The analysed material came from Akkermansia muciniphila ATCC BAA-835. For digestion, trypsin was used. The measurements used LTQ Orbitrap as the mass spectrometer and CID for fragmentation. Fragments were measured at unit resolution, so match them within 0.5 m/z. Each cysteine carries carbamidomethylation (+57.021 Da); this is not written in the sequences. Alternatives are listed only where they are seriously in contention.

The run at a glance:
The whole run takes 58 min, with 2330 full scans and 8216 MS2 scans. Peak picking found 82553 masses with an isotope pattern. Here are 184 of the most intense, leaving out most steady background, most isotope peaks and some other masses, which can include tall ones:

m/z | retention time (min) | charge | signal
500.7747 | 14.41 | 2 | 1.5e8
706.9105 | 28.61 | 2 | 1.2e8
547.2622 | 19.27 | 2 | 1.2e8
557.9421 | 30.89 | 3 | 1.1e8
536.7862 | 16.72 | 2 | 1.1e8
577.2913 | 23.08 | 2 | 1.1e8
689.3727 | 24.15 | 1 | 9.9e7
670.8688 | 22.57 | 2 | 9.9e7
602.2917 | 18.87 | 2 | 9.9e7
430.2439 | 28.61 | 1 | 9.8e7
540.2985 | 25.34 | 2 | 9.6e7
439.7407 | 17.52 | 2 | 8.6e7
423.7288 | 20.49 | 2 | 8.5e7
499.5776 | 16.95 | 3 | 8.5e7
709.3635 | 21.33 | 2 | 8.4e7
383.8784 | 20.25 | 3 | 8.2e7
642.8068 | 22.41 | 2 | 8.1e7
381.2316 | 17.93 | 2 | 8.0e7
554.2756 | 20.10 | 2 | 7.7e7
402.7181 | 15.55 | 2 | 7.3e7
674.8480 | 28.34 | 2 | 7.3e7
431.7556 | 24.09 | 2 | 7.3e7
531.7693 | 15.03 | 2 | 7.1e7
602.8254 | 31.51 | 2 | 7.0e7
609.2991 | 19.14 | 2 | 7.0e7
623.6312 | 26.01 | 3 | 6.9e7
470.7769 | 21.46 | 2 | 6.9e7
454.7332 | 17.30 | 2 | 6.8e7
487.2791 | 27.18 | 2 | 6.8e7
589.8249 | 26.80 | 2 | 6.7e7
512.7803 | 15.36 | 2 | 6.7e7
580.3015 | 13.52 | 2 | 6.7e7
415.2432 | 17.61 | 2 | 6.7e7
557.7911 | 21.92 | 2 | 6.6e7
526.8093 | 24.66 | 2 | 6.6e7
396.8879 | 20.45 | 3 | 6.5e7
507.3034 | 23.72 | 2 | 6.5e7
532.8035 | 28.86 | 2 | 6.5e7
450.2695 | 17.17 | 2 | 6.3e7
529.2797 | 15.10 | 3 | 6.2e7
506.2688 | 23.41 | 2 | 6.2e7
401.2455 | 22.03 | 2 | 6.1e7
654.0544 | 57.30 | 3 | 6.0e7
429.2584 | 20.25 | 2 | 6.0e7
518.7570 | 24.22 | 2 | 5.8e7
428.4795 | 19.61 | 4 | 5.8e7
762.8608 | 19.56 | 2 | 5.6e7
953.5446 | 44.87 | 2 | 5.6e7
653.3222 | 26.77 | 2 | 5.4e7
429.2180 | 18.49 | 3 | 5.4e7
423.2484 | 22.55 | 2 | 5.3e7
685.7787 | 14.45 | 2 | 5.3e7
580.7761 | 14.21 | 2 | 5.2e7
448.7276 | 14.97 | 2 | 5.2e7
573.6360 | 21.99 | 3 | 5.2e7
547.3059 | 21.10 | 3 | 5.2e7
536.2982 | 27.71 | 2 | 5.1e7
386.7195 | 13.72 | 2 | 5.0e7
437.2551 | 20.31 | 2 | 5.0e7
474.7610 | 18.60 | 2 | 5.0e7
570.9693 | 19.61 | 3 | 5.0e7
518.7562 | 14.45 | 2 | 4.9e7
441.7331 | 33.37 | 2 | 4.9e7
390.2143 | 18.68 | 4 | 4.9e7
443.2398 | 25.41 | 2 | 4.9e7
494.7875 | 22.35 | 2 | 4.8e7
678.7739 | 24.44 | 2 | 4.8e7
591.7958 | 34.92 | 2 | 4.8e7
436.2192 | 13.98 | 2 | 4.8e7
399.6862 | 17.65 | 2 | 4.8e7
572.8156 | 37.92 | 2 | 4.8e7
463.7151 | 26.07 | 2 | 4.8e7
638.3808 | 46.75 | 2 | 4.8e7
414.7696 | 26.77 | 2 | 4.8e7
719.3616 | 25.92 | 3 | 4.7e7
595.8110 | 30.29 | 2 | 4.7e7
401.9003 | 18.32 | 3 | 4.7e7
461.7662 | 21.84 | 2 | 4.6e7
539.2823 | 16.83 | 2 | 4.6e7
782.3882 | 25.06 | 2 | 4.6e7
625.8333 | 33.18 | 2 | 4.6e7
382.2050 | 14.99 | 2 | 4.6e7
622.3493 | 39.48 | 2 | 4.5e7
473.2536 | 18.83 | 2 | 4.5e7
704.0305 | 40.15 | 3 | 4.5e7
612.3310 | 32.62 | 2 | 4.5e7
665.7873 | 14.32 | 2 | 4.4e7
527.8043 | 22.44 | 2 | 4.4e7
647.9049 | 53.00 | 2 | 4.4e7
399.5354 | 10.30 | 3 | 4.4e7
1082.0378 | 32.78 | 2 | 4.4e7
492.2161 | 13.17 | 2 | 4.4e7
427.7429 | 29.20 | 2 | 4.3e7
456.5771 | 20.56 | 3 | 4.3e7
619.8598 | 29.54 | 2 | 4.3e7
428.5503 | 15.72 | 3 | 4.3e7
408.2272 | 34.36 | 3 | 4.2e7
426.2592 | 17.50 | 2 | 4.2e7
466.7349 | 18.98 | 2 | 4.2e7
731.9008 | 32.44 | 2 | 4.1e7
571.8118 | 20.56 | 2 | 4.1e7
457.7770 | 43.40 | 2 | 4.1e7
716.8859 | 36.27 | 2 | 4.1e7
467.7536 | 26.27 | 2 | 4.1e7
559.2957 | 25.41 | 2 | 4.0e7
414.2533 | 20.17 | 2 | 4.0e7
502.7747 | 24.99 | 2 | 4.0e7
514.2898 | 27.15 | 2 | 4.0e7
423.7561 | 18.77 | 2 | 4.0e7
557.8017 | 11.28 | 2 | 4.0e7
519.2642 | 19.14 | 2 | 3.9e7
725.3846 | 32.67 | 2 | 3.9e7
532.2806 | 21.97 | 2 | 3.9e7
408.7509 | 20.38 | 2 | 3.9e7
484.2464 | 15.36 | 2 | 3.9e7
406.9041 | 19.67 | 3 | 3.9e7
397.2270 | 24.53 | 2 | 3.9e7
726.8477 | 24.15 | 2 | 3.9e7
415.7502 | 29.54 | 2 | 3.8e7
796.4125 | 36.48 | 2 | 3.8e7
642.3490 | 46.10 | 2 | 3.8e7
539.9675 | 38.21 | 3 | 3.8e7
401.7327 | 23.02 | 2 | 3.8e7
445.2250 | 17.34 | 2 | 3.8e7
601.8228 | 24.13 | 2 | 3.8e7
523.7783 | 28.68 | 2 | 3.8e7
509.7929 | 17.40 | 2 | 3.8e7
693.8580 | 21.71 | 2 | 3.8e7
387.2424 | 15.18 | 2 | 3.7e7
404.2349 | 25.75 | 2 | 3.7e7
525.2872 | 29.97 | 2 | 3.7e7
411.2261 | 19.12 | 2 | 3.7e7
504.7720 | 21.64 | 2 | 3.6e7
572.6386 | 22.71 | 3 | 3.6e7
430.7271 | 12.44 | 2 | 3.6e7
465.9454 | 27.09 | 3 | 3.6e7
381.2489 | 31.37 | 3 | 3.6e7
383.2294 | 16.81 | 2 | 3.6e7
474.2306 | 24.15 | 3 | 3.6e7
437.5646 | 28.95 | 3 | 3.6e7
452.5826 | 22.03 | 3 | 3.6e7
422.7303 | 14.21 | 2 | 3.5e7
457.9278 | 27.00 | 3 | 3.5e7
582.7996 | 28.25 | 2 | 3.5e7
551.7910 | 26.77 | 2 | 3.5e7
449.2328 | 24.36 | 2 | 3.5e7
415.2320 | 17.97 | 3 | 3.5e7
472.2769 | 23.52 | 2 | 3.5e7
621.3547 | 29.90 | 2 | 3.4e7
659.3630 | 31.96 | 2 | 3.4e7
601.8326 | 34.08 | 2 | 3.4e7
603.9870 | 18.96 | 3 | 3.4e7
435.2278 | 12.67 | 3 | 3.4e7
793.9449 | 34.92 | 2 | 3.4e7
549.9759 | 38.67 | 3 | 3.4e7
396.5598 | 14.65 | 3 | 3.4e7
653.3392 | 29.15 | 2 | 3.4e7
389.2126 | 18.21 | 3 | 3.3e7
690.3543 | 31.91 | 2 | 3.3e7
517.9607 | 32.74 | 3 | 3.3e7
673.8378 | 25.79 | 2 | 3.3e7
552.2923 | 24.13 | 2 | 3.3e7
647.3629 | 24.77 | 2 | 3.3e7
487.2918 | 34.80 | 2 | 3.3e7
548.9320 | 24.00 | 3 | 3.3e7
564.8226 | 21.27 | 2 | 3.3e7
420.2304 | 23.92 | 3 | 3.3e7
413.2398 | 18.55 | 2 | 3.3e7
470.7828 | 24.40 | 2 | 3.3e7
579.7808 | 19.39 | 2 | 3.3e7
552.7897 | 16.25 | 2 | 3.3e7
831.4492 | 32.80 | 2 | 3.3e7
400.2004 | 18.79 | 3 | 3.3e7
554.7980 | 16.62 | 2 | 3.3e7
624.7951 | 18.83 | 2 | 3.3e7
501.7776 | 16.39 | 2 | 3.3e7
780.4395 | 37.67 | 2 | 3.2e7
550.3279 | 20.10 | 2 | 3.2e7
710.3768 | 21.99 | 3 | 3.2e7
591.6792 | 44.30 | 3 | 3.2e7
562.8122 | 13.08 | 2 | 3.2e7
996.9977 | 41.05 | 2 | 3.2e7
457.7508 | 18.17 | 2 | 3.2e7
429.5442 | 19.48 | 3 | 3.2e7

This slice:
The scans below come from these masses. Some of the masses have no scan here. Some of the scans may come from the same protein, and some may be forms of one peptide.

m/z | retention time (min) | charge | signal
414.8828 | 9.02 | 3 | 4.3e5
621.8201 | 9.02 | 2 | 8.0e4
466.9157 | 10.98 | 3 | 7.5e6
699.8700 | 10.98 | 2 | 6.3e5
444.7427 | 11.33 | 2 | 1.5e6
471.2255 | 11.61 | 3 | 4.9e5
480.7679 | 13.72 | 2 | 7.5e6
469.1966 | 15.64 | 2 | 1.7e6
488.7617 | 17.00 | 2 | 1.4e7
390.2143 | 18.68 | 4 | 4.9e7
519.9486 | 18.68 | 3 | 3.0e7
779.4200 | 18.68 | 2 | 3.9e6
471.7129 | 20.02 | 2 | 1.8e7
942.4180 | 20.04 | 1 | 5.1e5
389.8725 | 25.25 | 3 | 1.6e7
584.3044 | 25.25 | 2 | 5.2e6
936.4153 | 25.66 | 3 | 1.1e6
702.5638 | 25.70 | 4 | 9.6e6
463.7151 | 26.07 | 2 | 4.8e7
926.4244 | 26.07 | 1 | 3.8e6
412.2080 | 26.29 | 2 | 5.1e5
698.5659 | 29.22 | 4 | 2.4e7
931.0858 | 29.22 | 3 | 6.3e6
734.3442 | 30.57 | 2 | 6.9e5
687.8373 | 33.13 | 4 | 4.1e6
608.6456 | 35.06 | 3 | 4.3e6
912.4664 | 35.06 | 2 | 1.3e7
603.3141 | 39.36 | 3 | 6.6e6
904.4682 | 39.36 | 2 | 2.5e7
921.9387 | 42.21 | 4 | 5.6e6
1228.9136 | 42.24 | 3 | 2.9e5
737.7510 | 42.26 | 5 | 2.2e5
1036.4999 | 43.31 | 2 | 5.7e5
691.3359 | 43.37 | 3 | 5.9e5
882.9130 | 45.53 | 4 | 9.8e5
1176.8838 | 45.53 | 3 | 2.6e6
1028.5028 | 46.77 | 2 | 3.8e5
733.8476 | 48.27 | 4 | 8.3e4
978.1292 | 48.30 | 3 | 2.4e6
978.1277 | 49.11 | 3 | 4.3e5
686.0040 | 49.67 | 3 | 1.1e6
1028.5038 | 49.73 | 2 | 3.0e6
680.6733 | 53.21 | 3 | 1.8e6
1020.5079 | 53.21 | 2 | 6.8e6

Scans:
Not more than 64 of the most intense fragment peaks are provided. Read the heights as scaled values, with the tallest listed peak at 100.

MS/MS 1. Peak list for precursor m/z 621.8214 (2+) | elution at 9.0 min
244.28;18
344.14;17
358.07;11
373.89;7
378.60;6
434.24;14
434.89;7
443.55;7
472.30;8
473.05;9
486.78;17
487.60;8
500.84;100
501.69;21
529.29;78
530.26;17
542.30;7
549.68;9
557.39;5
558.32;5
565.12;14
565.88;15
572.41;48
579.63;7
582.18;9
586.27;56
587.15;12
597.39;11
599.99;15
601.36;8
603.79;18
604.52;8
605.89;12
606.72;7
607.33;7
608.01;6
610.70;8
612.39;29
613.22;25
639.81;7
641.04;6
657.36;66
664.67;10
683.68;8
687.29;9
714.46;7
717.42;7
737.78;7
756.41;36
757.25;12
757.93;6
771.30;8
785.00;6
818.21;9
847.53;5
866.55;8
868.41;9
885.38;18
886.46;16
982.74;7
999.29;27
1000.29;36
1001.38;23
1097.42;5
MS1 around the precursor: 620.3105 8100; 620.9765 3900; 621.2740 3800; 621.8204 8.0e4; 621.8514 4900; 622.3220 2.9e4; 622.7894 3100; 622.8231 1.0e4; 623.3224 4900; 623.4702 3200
Peak annotations: 244.28 [y2]; 472.30 [y5]; 529.29 [y6]; 657.36 [y7]; 756.41 [y8]; 378.60 [y8^2]; 1000.29 [y10]; 500.84 [y10^2]; 586.27 [b5]; 714.46 [b6]; 771.30 [b7]; 999.29 [b10]; 358.07 [b3 or y3]; 868.41 [b9-NH3 or y9-NH3]; 885.38 [y9 or b9]; 530.26 [y6 M+1]; 587.15 [b5 M+1]; 757.25 [y8 M+1]; 1001.38 [y10 M+1]
Rank 1: LEDEVKGGGNPK
Assignment confidence: firm

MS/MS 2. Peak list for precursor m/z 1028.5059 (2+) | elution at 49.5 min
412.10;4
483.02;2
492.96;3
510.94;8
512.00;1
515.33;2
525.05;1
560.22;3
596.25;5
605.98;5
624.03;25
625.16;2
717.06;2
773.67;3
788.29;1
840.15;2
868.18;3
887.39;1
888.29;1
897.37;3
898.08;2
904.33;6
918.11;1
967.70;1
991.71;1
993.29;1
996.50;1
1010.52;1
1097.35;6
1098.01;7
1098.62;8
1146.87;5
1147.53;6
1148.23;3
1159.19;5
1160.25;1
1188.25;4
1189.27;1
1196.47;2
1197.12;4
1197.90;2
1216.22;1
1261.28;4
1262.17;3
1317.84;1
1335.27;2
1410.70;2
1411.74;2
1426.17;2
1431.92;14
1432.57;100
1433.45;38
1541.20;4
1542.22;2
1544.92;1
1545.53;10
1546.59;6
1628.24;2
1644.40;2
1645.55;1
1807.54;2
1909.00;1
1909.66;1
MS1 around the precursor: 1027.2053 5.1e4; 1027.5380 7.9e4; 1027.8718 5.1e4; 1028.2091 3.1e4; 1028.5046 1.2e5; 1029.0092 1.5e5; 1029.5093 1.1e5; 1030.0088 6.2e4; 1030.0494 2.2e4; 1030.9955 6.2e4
Peak annotations: 897.37 [y9]; 1432.57 [y13]; 1545.53 [y14]; 904.33 [y16^2]; 412.10 [b3]; 510.94 [b4]; 624.03 [b5]; 868.18 [b7]; 1159.19 [b9]; 1541.20 [b13]; 1909.66 [b17]; 492.96 [b4-H2O]; 605.98 [b5-H2O]; 483.02 [a4]; 596.25 [a5]; 512.00 [b4 M+1]; 625.16 [b5 M+1]; 1160.25 [b9 M+1]; 1433.45 [y13 M+1]; 1542.22 [b13 M+1]; 1546.59 [y14 M+1]
Rank 1: TM[+15.9949]YVIPFCMGPLDSPLAK
Assignment confidence: firm

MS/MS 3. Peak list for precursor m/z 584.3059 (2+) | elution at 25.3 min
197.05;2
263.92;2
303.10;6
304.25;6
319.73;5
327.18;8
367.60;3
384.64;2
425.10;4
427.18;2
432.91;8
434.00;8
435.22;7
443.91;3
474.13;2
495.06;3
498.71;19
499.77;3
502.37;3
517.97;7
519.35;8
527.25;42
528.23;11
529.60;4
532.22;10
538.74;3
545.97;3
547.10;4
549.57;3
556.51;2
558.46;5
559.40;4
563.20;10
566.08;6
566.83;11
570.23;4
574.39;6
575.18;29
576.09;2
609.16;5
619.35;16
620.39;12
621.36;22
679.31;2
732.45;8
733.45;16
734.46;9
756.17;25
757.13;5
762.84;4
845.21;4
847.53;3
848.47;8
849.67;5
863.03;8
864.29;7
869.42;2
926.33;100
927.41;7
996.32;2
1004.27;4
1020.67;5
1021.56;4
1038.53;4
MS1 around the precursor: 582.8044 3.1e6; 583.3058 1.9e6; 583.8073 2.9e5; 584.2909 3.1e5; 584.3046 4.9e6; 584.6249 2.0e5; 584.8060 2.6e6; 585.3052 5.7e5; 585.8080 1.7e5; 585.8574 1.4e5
Peak annotations: 495.06 [y4]; 609.16 [y5]; 756.17 [y6]; 869.42 [y7]; 926.33 [y8]; 575.18 [p-H2O^2]; 757.13 [y6 M+1]; 927.41 [y8 M+1]
Rank 1: LKGLFNGCMK
Assignment confidence: firm

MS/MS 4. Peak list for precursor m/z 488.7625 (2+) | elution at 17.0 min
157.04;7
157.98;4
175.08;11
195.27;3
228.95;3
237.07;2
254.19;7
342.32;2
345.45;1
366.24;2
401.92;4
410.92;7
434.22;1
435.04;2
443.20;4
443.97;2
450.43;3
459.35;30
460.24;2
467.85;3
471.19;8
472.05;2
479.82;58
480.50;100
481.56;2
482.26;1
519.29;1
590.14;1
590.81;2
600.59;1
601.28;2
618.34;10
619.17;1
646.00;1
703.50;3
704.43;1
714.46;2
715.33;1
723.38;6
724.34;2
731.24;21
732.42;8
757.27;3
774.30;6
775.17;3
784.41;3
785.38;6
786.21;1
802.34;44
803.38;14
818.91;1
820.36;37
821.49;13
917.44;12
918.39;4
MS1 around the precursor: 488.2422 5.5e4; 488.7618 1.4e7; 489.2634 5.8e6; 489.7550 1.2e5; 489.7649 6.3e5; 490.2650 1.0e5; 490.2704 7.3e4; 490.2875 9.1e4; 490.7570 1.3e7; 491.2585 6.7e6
Peak annotations: 175.08 [y1]; 723.38 [y6]; 820.36 [y7]; 410.92 [y7^2]; 254.19 [b2]; 471.19 [b4]; 618.34 [b5]; 731.24 [b6]; 802.34 [b7]; 157.04 [y1-H2O]; 237.07 [b2-NH3]; 714.46 [b6-NH3]; 784.41 [b7-H2O]; 785.38 [b7-NH3]; 443.20 [a4]; 479.82 [p-H2O^2]; 472.05 [b4 M+1]; 619.17 [b5 M+1]; 715.33 [b6-NH3 M+1]; 724.34 [y6 M+1]; 732.42 [b6 M+1]; 786.21 [b7-NH3 M+1]; 821.49 [y7 M+1]
Rank 1: RPGCFLAR
Assignment confidence: firm

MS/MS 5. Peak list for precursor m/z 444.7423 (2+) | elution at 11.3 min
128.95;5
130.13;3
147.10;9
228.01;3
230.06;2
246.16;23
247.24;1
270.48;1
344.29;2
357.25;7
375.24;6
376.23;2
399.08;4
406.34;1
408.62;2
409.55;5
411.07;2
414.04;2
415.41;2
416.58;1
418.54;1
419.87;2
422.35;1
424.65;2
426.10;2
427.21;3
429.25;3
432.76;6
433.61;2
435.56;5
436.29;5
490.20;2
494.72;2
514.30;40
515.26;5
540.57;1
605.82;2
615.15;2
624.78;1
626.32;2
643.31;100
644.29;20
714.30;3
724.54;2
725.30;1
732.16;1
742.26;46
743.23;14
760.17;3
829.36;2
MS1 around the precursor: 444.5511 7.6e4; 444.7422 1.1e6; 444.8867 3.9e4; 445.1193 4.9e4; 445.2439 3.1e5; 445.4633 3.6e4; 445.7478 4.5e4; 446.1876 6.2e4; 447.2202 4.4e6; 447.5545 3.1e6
Peak annotations: 147.10 [y1]; 246.16 [y2]; 375.24 [y3]; 399.08 [b3]; 514.30 [b4]; 643.31 [b5]; 742.26 [b6]; 357.25 [y3-H2O]; 376.23 [y3 M+1]; 515.26 [b4 M+1]; 644.29 [b5 M+1]; 743.23 [b6 M+1]
Rank 1: RLEDEVK
Assignment confidence: firm

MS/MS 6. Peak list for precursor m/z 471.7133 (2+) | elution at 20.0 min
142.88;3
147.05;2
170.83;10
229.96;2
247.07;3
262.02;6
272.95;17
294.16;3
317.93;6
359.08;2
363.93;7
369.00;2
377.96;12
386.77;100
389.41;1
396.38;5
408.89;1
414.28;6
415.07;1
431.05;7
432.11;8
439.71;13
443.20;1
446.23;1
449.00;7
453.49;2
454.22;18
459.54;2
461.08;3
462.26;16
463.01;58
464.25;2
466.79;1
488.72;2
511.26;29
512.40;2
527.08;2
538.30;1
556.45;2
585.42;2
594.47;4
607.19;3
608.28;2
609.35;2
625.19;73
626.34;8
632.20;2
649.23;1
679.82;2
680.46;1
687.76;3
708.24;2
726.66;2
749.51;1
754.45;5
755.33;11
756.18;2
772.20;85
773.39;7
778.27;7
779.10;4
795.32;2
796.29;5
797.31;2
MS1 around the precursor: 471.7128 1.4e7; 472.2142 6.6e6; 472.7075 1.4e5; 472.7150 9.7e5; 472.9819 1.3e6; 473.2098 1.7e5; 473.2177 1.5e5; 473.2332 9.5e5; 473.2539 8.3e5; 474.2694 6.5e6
Peak annotations: 294.16 [y2]; 454.22 [y3]; 511.26 [y4]; 625.19 [y5]; 772.20 [y6]; 386.77 [y6^2]; 170.83 [b2]; 317.93 [b3]; 432.11 [b4]; 796.29 [b7]; 607.19 [y5-H2O]; 755.33 [y6-NH3]; 414.28 [b4-H2O]; 778.27 [b7-H2O]; 463.01 [p-H2O^2]; 512.40 [y4 M+1]; 626.34 [y5 M+1]; 756.18 [y6-NH3 M+1]; 773.39 [y6 M+1]; 797.31 [b7 M+1]
Rank 1: GLFNGCM[+15.9949]K
Assignment confidence: firm

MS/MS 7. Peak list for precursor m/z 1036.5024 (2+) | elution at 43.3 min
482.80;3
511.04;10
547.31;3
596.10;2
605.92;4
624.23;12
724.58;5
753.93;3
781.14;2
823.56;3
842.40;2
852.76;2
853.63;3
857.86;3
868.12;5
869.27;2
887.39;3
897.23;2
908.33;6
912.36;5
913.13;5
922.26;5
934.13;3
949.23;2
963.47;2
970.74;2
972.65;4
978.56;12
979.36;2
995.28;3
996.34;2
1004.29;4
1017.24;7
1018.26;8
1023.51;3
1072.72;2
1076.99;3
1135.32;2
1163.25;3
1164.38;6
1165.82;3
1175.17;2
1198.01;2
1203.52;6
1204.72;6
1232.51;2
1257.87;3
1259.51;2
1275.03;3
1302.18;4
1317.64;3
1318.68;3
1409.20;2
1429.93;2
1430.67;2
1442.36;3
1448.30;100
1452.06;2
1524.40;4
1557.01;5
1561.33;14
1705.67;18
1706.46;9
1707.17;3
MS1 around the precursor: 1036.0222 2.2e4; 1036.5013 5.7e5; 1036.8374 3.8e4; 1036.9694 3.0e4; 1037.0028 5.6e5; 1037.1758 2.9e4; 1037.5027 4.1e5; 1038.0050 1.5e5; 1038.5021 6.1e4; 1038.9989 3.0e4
Relative to scan 2, the neutral mass is about 15.99 Da heavier. Shared peaks include scan 2's b4, b5 and b7. Shifted by that mass, divided by the ion's charge: scan 2's b9 to 1175.17, y13 to 1448.30, y14 to 1561.33, y16^2 to 912.36.
Peak annotations: 1448.30 [y13]; 1561.33 [y14]; 912.36 [y16^2]; 511.04 [b4]; 624.23 [b5]; 868.12 [b7]; 1175.17 [b9]; 1442.36 [b12]; 596.10 [a5]; 869.27 [b7 M+1]
Rank 1: TM[+15.9949]YVIPFCM[+15.9949]GPLDSPLAK
Assignment confidence: good

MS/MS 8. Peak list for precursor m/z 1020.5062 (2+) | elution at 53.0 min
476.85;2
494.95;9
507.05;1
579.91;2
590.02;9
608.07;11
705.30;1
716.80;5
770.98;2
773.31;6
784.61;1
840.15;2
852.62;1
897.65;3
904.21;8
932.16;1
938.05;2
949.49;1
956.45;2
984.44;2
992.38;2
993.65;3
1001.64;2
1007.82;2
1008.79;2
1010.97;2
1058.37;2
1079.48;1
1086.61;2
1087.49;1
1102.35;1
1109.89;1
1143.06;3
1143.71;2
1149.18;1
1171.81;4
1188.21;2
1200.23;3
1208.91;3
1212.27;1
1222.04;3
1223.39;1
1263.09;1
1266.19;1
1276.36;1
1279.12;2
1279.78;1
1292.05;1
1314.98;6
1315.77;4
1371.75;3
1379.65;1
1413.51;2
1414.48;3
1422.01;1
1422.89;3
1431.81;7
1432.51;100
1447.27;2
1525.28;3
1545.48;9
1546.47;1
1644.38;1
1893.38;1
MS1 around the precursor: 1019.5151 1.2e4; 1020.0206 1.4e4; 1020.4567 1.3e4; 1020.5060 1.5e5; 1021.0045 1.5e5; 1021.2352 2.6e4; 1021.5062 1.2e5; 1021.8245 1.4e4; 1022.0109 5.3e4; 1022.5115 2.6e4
Compared with scan 2, this peptide measures about 16.00 Da lighter. Recurring here: that scan's y13, y14 and y16^2. Moved by the same mass: that scan's b4 to 494.95, b5 to 608.07, b9 to 1143.06, b13 to 1525.28.
Peak annotations: 840.15 [y8]; 1188.21 [y11]; 1432.51 [y13]; 716.80 [y13^2]; 1545.48 [y14]; 773.31 [y14^2]; 904.21 [y16^2]; 494.95 [b4]; 608.07 [b5]; 1143.06 [b9]; 1200.23 [b10]; 1525.28 [b13]; 1414.48 [y13-H2O]; 590.02 [b5-H2O]; 579.91 [a5]; 1546.47 [y14 M+1]
Rank 1: TMYVIPFCMGPLDSPLAK
Assignment confidence: firm

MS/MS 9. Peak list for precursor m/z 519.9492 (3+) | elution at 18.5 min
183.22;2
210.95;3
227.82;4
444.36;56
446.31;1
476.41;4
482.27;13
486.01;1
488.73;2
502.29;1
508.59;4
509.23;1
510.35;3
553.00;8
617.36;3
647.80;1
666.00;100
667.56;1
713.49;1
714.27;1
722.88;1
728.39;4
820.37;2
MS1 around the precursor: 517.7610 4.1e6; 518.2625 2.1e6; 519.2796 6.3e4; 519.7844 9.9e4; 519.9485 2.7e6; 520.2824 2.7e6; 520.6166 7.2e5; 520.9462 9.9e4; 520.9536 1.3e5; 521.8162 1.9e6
Peak annotations: 666.00 [y5]; 820.37 [y7]; 553.00 [y9^2]; 617.36 [y10^2]; 444.36 [y11^3]; 482.27 [y12^3]; 210.95 [b2-NH3]
Rank 1: LNPEKRPGCFLAR
Assignment confidence: firm

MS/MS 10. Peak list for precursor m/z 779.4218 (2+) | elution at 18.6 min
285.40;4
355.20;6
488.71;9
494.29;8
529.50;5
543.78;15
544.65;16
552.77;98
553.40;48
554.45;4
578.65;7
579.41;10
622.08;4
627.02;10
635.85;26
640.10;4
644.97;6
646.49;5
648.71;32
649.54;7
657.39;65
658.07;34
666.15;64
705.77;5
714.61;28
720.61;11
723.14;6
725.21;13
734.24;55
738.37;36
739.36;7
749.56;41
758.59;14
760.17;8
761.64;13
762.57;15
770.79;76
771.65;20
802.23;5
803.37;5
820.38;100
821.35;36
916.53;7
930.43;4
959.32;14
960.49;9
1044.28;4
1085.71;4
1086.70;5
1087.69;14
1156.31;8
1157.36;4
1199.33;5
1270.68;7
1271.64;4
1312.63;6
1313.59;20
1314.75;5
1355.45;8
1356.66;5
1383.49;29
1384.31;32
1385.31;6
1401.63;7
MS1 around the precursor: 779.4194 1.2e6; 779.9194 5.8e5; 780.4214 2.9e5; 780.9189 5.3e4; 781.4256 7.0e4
The same neutral mass as scan 9, at another charge and at about the same time. The peaks in common include scan 9's y5, y7 and y9^2.
Peak annotations: 666.15 [y5]; 820.38 [y7]; 488.71 [y8^2]; 552.77 [y9^2]; 738.37 [b6]; 1199.33 [b10]; 1383.49 [b12]; 802.23 [y7-H2O]; 959.32 [y8-NH3]; 1313.59 [y11-NH3]; 770.79 [p-H2O^2]; 739.36 [b6 M+1]; 821.35 [y7 M+1]; 960.49 [y8-NH3 M+1]; 1314.75 [y11-NH3 M+1]
Rank 1: LNPEKRPGCFLAR
Assignment confidence: firm

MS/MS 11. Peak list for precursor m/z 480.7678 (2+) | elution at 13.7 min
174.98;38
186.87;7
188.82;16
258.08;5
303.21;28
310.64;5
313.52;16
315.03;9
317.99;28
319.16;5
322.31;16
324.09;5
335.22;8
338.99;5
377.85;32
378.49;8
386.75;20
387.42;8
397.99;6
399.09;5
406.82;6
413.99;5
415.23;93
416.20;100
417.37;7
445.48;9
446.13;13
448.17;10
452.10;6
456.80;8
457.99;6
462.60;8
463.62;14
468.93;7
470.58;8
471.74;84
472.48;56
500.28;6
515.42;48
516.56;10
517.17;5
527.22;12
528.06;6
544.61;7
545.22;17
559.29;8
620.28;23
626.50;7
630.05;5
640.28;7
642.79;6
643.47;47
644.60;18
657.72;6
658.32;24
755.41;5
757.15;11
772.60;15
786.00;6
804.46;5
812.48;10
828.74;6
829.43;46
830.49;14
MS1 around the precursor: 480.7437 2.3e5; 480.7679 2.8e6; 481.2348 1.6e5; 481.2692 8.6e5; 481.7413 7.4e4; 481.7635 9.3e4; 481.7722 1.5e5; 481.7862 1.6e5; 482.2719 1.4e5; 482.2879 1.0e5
Peak annotations: 174.98 [y1]; 303.21 [y2]; 416.20 [y3]; 515.42 [y4]; 643.47 [y5]; 322.31 [y5^2]; 772.60 [y6]; 386.75 [y6^2]; 829.43 [y7]; 415.23 [y7^2]; 188.82 [b2]; 317.99 [b3]; 446.13 [b4]; 545.22 [b5]; 658.32 [b6]; 755.41 [y6-NH3]; 812.48 [y7-NH3]; 527.22 [b5-H2O]; 640.28 [b6-H2O]; 471.74 [p-H2O^2]; 417.37 [y3 M+1]; 516.56 [y4 M+1]; 644.60 [y5 M+1]; 830.49 [y7 M+1]
Rank 1: MGEQVLKR
Assignment confidence: firm

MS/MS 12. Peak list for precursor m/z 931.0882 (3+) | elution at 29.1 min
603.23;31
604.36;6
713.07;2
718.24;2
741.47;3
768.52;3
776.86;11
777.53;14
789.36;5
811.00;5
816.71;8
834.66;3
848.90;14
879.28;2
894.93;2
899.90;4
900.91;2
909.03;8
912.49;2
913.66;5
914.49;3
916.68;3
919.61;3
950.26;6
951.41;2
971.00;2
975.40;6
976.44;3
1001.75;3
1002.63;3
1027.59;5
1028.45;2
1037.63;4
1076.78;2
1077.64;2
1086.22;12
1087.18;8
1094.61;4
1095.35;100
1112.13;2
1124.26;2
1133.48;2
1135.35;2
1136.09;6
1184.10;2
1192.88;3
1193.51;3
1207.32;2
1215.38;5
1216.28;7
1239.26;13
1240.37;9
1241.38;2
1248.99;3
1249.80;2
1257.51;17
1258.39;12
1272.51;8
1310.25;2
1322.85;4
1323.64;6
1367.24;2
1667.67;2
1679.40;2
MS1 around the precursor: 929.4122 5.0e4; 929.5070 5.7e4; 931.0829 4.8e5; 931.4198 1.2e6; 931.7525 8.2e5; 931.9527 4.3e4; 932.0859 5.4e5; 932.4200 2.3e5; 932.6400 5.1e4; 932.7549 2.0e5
Peak annotations: 603.23 [y5]; 718.24 [y6]; 789.36 [y7]; 975.40 [y8]; 713.07 [y12^2]; 741.47 [y13^2]; 776.86 [y14^2]; 1667.67 [y15]; 1027.59 [y18^2]; 1215.38 [y21^2]; 1272.51 [y22^2]; 1239.26 [b10]; 909.03 [b16^2]; 1037.63 [b18^2]; 1095.35 [b19^2]; 1192.88 [b21^2]; 1257.51 [b22^2]; 1086.22 [b19-H2O^2]; 604.36 [y5 M+1]; 976.44 [y8 M+1]; 1240.37 [b10 M+1]
Rank 1: TFICSEKEEDAGPTNHWADPVEMK
Assignment confidence: firm

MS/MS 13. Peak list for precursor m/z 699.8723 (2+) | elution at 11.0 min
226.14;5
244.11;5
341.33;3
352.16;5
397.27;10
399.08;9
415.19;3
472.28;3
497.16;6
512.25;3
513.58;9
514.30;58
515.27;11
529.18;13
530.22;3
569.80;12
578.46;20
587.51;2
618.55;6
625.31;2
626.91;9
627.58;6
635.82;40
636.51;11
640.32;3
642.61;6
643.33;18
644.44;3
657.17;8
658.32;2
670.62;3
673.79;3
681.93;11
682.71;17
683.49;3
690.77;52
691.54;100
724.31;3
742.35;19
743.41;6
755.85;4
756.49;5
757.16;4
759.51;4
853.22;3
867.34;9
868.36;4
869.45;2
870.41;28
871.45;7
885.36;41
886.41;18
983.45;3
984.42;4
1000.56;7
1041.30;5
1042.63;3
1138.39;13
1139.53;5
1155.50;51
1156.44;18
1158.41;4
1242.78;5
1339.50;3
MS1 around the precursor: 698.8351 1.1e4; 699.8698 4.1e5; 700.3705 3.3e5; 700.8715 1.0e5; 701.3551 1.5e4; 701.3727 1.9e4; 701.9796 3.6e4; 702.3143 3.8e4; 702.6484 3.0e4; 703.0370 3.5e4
Compared with scan 1, the neutral mass is about 156.10 Da heavier. Shared peaks include that scan's y2, y5, y6, y7, y8 and y10. Shifted by that mass: scan 1's b5 to 742.35 (b6 here), b6 to 870.41 (b7 here), b10 to 1155.50 (b11 here).
Peak annotations: 244.11 [y2]; 415.19 [y4]; 472.28 [y5]; 529.18 [y6]; 657.17 [y7]; 756.49 [y8]; 885.36 [y9]; 1000.56 [y10]; 399.08 [b3]; 514.30 [b4]; 643.33 [b5]; 742.35 [b6]; 870.41 [b7]; 984.42 [b9]; 1155.50 [b11]; 578.46 [b11^2]; 626.91 [b12^2]; 226.14 [y2-H2O]; 397.27 [y4-H2O]; 640.32 [y7-NH3]; 867.34 [y9-H2O]; 983.45 [y10-NH3]; 497.16 [b4-NH3]; 625.31 [b5-H2O]; 724.31 [b6-H2O]; 1138.39 [b11-NH3]; 690.77 [p-H2O^2]; 515.27 [b4 M+1]; 530.22 [y6 M+1]; 644.44 [b5 M+1]; 658.32 [y7 M+1]; 743.41 [b6 M+1]; 871.45 [b7 M+1]; 886.41 [y9 M+1]; 1139.53 [b11-NH3 M+1]; 1156.44 [b11 M+1]
Rank 1: RLEDEVKGGGNPK
Assignment confidence: firm

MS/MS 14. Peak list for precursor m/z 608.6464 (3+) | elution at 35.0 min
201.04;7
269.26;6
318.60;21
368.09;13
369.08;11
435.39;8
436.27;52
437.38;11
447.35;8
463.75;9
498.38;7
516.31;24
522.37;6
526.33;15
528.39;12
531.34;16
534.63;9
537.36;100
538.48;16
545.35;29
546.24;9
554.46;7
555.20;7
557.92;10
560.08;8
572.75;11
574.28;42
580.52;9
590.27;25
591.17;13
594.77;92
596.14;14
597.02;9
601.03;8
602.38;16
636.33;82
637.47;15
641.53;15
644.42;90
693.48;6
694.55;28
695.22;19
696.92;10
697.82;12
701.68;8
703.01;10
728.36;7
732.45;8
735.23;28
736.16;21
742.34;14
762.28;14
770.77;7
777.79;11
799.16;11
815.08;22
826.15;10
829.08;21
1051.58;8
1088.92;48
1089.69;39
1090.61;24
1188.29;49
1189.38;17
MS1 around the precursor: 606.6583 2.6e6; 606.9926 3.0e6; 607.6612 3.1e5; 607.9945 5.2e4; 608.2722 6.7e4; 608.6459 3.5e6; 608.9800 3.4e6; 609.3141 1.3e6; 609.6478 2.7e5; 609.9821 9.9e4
Peak annotations: 436.27 [y3]; 537.36 [y4]; 269.26 [y4^2]; 636.33 [y5]; 735.23 [y6]; 770.77 [y13^2]; 526.33 [b5]; 742.34 [b7]; 463.75 [b9^2]; 545.35 [b10^2]; 594.77 [b11^2]; 644.42 [b12^2]; 695.22 [b13^2]; 437.38 [y3 M+1]; 538.48 [y4 M+1]; 637.47 [y5 M+1]
Rank 1: IGIEITDSPYVVTNM[+15.9949]R
Assignment confidence: firm

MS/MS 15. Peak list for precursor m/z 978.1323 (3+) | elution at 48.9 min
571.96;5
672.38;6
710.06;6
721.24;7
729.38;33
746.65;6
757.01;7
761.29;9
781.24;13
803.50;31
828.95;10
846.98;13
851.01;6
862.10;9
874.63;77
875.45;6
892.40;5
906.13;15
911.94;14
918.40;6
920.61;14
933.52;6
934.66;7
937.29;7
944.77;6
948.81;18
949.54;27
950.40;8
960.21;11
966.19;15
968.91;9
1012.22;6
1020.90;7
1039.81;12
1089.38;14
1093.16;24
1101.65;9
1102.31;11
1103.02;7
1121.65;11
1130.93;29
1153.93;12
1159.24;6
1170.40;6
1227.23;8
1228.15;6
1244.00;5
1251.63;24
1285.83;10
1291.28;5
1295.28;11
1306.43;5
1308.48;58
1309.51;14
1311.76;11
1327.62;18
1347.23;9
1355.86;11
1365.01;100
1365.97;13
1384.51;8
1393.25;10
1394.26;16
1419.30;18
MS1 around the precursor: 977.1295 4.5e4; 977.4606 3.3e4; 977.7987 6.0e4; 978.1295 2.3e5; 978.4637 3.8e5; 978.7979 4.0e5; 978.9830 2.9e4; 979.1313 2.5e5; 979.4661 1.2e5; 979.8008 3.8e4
Peak annotations: 672.38 [y7]; 729.38 [y8]; 892.40 [y9]; 949.54 [y10]; 1327.62 [y14]; 721.24 [b5]; 1306.43 [b10]; 803.50 [b12^2]; 846.98 [b13^2]; 920.61 [b14^2]; 948.81 [b15^2]; 1020.90 [b17^2]; 1102.31 [b18^2]; 1130.93 [b19^2]; 1308.48 [b23^2]; 1365.01 [b24^2]; 874.63 [y9-H2O]; 950.40 [y10 M+1]
Rank 1: YICHFPETEEIWSFGSGYGGNALLGK
Assignment confidence: firm

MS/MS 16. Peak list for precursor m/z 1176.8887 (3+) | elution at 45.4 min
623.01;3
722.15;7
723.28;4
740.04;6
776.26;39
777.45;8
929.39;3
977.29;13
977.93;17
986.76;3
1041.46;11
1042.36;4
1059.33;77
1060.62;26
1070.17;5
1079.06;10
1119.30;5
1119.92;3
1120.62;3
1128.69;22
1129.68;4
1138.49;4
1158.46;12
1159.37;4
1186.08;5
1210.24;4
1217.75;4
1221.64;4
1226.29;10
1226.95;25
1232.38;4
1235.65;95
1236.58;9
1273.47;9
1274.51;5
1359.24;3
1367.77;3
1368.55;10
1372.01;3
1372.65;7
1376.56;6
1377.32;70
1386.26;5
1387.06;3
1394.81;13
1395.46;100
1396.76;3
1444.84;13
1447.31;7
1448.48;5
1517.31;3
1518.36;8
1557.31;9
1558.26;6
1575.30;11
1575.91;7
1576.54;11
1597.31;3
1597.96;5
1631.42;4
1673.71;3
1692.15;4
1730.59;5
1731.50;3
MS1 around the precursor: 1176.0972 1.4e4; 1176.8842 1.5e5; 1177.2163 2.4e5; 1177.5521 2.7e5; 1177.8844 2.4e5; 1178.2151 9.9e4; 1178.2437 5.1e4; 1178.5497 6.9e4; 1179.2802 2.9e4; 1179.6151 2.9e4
Peak annotations: 776.26 [y6]; 1059.33 [y8]; 1158.46 [y9]; 1273.47 [y10]; 1372.65 [y11]; 1041.46 [y19^2]; 1395.46 [y25^2]; 1444.84 [y26^2]; 1518.36 [y27^2]; 1597.31 [y29^2]; 1079.06 [b21^2]; 1128.69 [b22^2]; 1186.08 [b23^2]; 1235.65 [b24^2]; 1377.32 [b26^2]; 722.15 [b7-H2O]; 977.29 [y17^2 or b19-H2O^2]; 1226.95 [b24-NH3^2 or b24-H2O^2]; 1368.55 [b26-NH3^2 or b26-H2O^2]; 723.28 [b7-H2O M+1]; 777.45 [y6 M+1]; 1159.37 [y9 M+1]; 1274.51 [y10 M+1]
Rank 1: DGYGTFVPCLHTVGAPLADGQVDVPWPCNEEK
Assignment confidence: good

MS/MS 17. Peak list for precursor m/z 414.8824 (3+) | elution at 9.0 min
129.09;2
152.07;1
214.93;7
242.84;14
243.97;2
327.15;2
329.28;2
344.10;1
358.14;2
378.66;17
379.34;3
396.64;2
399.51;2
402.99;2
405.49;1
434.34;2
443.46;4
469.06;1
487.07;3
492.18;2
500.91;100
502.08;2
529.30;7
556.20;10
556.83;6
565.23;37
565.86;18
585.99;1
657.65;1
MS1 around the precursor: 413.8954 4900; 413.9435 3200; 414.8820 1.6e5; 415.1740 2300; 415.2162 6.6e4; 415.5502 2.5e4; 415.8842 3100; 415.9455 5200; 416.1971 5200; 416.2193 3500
The same neutral mass as scan 1, in a different charge state and at about the same time. Shared peaks include that scan's y6, y8^2 and y10^2.
Peak annotations: 529.30 [y6]; 378.66 [y8^2]; 500.91 [y10^2]; 565.23 [y11^2]; 242.84 [b2]; 487.07 [b4]; 556.20 [y11-H2O^2]; 214.93 [a2]
Rank 1: LEDEVKGGGNPK
Assignment confidence: firm

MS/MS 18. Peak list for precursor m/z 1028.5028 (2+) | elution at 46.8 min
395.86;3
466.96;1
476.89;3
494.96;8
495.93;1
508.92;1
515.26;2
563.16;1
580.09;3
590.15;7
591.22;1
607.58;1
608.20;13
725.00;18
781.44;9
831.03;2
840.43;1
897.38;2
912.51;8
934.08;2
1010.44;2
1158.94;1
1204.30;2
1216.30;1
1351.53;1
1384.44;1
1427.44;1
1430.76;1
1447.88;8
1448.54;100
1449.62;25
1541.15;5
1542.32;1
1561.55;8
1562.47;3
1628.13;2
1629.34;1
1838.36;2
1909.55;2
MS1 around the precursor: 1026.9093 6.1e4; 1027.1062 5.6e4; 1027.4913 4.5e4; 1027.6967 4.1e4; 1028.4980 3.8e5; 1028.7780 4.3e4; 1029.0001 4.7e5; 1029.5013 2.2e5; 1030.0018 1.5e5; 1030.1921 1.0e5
Against scan 7, this peptide measures about 16.00 Da lighter. Recurring here: scan 7's y13, y14 and y16^2. Shifted by that mass: scan 7's b4 to 494.96, b5 to 608.20.
Peak annotations: 1204.30 [y11]; 1448.54 [y13]; 725.00 [y13^2]; 1561.55 [y14]; 781.44 [y14^2]; 912.51 [y16^2]; 395.86 [b3]; 494.96 [b4]; 608.20 [b5]; 1216.30 [b10]; 1909.55 [b17]; 476.89 [b4-H2O]; 590.15 [b5-H2O]; 580.09 [a5]; 495.93 [b4 M+1]; 591.22 [b5-H2O M+1]; 1449.62 [y13 M+1]; 1562.47 [y14 M+1]
Rank 1: TMYVIPFCM[+15.9949]GPLDSPLAK
Assignment confidence: firm

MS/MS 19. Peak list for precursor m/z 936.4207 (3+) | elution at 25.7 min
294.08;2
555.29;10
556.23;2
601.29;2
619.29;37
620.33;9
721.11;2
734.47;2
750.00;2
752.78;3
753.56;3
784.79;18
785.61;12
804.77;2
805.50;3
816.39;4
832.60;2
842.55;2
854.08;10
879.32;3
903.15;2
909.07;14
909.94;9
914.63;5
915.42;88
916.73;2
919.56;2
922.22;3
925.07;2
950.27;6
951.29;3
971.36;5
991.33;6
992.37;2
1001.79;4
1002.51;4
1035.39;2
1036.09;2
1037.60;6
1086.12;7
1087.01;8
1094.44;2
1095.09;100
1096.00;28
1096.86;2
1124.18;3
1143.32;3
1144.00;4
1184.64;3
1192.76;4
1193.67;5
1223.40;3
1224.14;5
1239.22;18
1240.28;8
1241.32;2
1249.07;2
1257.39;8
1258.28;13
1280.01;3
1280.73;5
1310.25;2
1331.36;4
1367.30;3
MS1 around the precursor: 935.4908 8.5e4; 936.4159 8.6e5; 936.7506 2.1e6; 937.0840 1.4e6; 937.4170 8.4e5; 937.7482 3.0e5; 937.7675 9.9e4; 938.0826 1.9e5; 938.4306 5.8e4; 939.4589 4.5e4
Relative to scan 12, the neutral mass is about 16.00 Da heavier. The peaks in common include that scan's b10, b16^2, b18^2, b19^2 and b22^2. Moved by the same mass, divided by the ion's charge: that scan's y5 to 619.29, y8 to 991.33, y14^2 to 784.79, y18^2 to 1035.39, y21^2 to 1223.40.
Peak annotations: 294.08 [y2]; 619.29 [y5]; 991.33 [y8]; 784.79 [y14^2]; 971.36 [y17^2]; 1035.39 [y18^2]; 1223.40 [y21^2]; 1280.01 [y22^2]; 854.08 [y22^3]; 1239.22 [b10]; 909.07 [b16^2]; 1001.79 [b17^2]; 1037.60 [b18^2]; 1095.09 [b19^2]; 1257.39 [b22^2]; 992.37 [y8 M+1]; 1240.28 [b10 M+1]
Rank 1: TFICSEKEEDAGPTNHWADPVEM[+15.9949]K
Assignment confidence: firm

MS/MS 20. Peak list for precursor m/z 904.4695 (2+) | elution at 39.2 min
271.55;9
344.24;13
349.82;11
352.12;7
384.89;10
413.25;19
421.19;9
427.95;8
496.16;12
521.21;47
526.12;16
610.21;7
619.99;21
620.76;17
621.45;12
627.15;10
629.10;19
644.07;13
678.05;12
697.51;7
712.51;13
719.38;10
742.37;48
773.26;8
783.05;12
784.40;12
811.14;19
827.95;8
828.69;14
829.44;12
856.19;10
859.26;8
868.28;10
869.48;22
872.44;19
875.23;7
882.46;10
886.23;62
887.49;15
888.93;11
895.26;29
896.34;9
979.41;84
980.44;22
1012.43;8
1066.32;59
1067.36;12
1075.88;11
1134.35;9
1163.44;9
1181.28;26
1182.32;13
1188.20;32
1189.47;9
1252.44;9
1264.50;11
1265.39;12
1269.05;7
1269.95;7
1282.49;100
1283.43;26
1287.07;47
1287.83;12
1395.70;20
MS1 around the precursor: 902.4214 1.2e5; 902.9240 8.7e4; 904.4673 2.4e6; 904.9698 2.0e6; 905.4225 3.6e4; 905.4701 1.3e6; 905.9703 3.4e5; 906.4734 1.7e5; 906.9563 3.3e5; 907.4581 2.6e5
Compared with scan 14, this peptide measures about 15.99 Da lighter. Shared peaks include scan 14's b5 and b7. Moved by the same mass: scan 14's y4 to 521.21, y5 to 619.99, y6 to 719.38.
Peak annotations: 521.21 [y4]; 619.99 [y5]; 719.38 [y6]; 882.46 [y7]; 979.41 [y8]; 1066.32 [y9]; 1181.28 [y10]; 1282.49 [y11]; 1395.70 [y12]; 413.25 [b4]; 526.12 [b5]; 627.15 [b6]; 742.37 [b7]; 829.44 [b8]; 1163.44 [y10-H2O]; 1264.50 [y11-H2O]; 1265.39 [y11-NH3]; 610.21 [b6-NH3]; 895.26 [p-H2O^2]; 980.44 [y8 M+1]; 1067.36 [y9 M+1]; 1182.32 [y10 M+1]; 1283.43 [y11 M+1]
Rank 1: IGIEITDSPYVVTNMR
Assignment confidence: firm

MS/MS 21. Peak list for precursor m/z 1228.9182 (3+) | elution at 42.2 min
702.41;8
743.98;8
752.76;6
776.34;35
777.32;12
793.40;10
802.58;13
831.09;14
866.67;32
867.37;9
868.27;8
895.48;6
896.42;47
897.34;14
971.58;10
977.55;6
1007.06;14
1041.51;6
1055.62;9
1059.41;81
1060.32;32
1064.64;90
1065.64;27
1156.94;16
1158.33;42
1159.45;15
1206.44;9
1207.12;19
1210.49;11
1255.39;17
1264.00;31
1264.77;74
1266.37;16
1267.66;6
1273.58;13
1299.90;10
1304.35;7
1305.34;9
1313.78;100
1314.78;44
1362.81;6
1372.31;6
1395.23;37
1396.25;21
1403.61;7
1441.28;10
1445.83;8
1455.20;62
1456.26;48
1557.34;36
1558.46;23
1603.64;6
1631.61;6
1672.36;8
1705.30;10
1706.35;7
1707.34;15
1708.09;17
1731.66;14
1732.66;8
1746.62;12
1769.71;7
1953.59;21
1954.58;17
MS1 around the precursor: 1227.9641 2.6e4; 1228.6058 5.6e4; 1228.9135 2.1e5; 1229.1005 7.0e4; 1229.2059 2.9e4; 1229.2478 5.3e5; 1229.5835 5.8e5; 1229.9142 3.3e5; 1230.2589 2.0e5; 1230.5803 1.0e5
Relative to scan 16, this peptide measures about 156.09 Da heavier. The peaks in common include that scan's y6, y8, y9, y10, y11, y19^2 and y25^2. Moved by the same mass, divided by the ion's charge: that scan's b21^2 to 1156.94 (b22^2 here), b22^2 to 1206.44 (b23^2 here), b23^2 to 1264.00 (b24^2 here), b24^2 to 1313.78 (b25^2 here), b26^2 to 1455.20 (b27^2 here).
Peak annotations: 776.34 [y6]; 1059.41 [y8]; 1158.33 [y9]; 1273.58 [y10]; 1372.31 [y11]; 1557.34 [y13]; 1672.36 [y14]; 1953.59 [y17]; 977.55 [y17^2]; 1041.51 [y19^2]; 1210.49 [y22^2]; 1395.23 [y25^2]; 1707.34 [y31^2]; 896.42 [b8]; 1403.61 [b12]; 702.41 [b12^2]; 752.76 [b13^2]; 1603.64 [b14]; 802.58 [b14^2]; 831.09 [b15^2]; 1731.66 [b16]; 866.67 [b16^2]; 971.58 [b18^2]; 1007.06 [b19^2]; 1064.64 [b20^2]; 1156.94 [b22^2]; 1206.44 [b23^2]; 1264.00 [b24^2]; 1313.78 [b25^2]; 1455.20 [b27^2]; 1705.30 [b31^2]; 1769.71 [b32^2]; 1055.62 [b20-H2O^2]; 1304.35 [b25-H2O^2]; 1631.61 [b30-H2O^2]; 1266.37 [b11 or y23^2]; 777.32 [y6 M+1]; 897.34 [b8 M+1]; 1060.32 [y8 M+1]; 1159.45 [y9 M+1]; 1558.46 [y13 M+1]; 1732.66 [b16 M+1]; 1954.58 [y17 M+1]
Rank 1: RDGYGTFVPCLHTVGAPLADGQVDVPWPCNEEK
Assignment confidence: firm

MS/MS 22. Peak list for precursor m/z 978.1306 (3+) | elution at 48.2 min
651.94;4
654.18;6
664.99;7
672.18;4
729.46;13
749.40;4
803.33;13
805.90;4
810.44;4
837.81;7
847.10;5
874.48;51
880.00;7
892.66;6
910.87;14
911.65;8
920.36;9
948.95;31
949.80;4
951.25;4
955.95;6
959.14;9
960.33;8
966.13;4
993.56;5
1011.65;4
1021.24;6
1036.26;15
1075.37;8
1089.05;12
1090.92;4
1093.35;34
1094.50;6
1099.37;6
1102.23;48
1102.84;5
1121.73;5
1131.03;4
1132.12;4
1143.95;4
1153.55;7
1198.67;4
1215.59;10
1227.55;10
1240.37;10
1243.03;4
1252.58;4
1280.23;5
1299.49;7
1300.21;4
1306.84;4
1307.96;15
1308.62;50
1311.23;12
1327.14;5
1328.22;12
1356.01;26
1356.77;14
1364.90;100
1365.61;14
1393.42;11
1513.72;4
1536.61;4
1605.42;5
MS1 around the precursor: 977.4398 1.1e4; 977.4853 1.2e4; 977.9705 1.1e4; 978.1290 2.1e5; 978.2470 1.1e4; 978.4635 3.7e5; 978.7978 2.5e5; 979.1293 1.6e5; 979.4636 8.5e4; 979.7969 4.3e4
The same precursor as scan 15. The peaks in common include that scan's b14^2, b15^2, b18^2, b19^2, b23^2, b24^2, y7 and y8.
Peak annotations: 672.18 [y7]; 729.46 [y8]; 1036.26 [y11]; 1093.35 [y12]; 1240.37 [y13]; 1513.72 [y15]; 993.56 [y19^2]; 1328.22 [y24^2]; 1605.42 [b12]; 803.33 [b12^2]; 920.36 [b14^2]; 948.95 [b15^2]; 1102.23 [b18^2]; 1131.03 [b19^2]; 1308.62 [b23^2]; 1364.90 [b24^2]; 1393.42 [b25^2]; 874.48 [y9-H2O]; 1075.37 [y12-H2O]; 1356.01 [b24-H2O^2]; 1094.50 [y12 M+1]
Rank 1: YICHFPETEEIWSFGSGYGGNALLGK
Assignment confidence: firm

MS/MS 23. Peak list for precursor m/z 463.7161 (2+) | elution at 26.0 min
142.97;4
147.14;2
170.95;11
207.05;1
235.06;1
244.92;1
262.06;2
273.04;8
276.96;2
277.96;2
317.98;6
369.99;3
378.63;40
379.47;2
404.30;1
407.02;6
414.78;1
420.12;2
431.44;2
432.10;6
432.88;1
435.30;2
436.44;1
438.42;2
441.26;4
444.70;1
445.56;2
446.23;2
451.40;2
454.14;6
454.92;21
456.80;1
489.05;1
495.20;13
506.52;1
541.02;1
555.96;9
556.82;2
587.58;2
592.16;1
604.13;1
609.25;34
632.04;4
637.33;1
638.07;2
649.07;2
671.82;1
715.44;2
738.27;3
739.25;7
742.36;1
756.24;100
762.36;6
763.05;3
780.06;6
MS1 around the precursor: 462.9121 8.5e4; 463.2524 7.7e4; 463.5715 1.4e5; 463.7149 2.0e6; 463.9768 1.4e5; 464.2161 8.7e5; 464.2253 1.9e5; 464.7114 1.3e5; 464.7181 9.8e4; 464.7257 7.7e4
Relative to scan 6, this peptide measures about 15.99 Da lighter. Shared peaks include scan 6's b2, b3 and b4. Shifted by that mass: that scan's b7 to 780.06, y2 to 277.96, y4 to 495.20, y5 to 609.25, y6 to 756.24.
Peak annotations: 147.14 [y1]; 277.96 [y2]; 495.20 [y4]; 609.25 [y5]; 756.24 [y6]; 378.63 [y6^2]; 170.95 [b2]; 317.98 [b3]; 432.10 [b4]; 780.06 [b7]; 738.27 [y6-H2O]; 739.25 [y6-NH3]; 632.04 [b6-NH3]; 762.36 [b7-H2O]; 763.05 [b7-NH3]; 142.97 [a2]; 454.92 [p-H2O^2]
Rank 1: GLFNGCMK
Assignment confidence: firm

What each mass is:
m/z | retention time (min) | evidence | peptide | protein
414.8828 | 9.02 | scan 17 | LEDEVKGGGNPK | pckG
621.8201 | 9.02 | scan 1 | LEDEVKGGGNPK | pckG
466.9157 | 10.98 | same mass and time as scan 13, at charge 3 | RLEDEVKGGGNPK | pckG
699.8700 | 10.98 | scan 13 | RLEDEVKGGGNPK | pckG
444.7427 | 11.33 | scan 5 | RLEDEVK | pckG
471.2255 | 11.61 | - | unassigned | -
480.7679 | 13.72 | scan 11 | MGEQVLKR | pckG
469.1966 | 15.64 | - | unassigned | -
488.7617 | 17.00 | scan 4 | RPGCFLAR | pckG
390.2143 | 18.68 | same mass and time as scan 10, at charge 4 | LNPEKRPGCFLAR | pckG
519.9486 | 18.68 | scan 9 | LNPEKRPGCFLAR | pckG
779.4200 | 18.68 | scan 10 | LNPEKRPGCFLAR | pckG
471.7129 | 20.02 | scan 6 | GLFNGCM[+15.9949]K | pckG
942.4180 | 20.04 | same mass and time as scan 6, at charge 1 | GLFNGCM[+15.9949]K | pckG
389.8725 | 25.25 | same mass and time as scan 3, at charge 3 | LKGLFNGCMK | pckG
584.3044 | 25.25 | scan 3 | LKGLFNGCMK | pckG
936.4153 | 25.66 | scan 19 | TFICSEKEEDAGPTNHWADPVEM[+15.9949]K | pckG
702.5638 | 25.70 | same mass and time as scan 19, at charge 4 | TFICSEKEEDAGPTNHWADPVEM[+15.9949]K | pckG
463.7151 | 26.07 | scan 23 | GLFNGCMK | pckG
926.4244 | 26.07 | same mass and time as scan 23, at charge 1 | GLFNGCMK | pckG
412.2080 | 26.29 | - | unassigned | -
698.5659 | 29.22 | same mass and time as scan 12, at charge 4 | TFICSEKEEDAGPTNHWADPVEMK | pckG
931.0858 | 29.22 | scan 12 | TFICSEKEEDAGPTNHWADPVEMK | pckG
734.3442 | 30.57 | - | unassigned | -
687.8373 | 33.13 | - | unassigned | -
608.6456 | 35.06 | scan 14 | IGIEITDSPYVVTNM[+15.9949]R | pckG
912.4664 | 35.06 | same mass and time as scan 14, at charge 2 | IGIEITDSPYVVTNM[+15.9949]R | pckG
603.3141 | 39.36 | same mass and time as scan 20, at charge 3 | IGIEITDSPYVVTNMR | pckG
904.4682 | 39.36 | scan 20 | IGIEITDSPYVVTNMR | pckG
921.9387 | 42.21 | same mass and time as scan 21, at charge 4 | RDGYGTFVPCLHTVGAPLADGQVDVPWPCNEEK | pckG
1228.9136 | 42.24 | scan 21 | RDGYGTFVPCLHTVGAPLADGQVDVPWPCNEEK | pckG
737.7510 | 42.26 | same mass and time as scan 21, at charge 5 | RDGYGTFVPCLHTVGAPLADGQVDVPWPCNEEK | pckG
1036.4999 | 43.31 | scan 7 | TM[+15.9949]YVIPFCM[+15.9949]GPLDSPLAK | pckG
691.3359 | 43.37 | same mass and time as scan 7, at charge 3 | TM[+15.9949]YVIPFCM[+15.9949]GPLDSPLAK | pckG
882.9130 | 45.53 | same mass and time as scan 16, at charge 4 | DGYGTFVPCLHTVGAPLADGQVDVPWPCNEEK | pckG
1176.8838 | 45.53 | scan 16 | DGYGTFVPCLHTVGAPLADGQVDVPWPCNEEK | pckG
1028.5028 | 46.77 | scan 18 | TMYVIPFCM[+15.9949]GPLDSPLAK | pckG
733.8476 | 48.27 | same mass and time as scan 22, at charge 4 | YICHFPETEEIWSFGSGYGGNALLGK | pckG
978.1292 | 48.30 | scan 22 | YICHFPETEEIWSFGSGYGGNALLGK | pckG
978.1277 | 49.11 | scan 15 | YICHFPETEEIWSFGSGYGGNALLGK | pckG
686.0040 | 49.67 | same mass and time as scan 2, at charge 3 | TM[+15.9949]YVIPFCMGPLDSPLAK | pckG
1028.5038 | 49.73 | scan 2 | TM[+15.9949]YVIPFCMGPLDSPLAK | pckG
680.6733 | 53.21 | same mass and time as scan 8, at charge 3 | TMYVIPFCMGPLDSPLAK | pckG
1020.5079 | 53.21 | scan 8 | TMYVIPFCMGPLDSPLAK | pckG

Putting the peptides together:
- Scans 1, 2, 3, 4, 5, 6, 7, 8, 9, 10, 11, 12, 13, 14, 15, 16, 17, 18, 19, 20, 21, 22 and 23: 14 peptides of Phosphoenolpyruvate carboxykinase [GTP] (pckG, B2URF0). These scans cover residues 50-62, 75-98, 101-110, 113-146 and 151-229 of its 608 residues.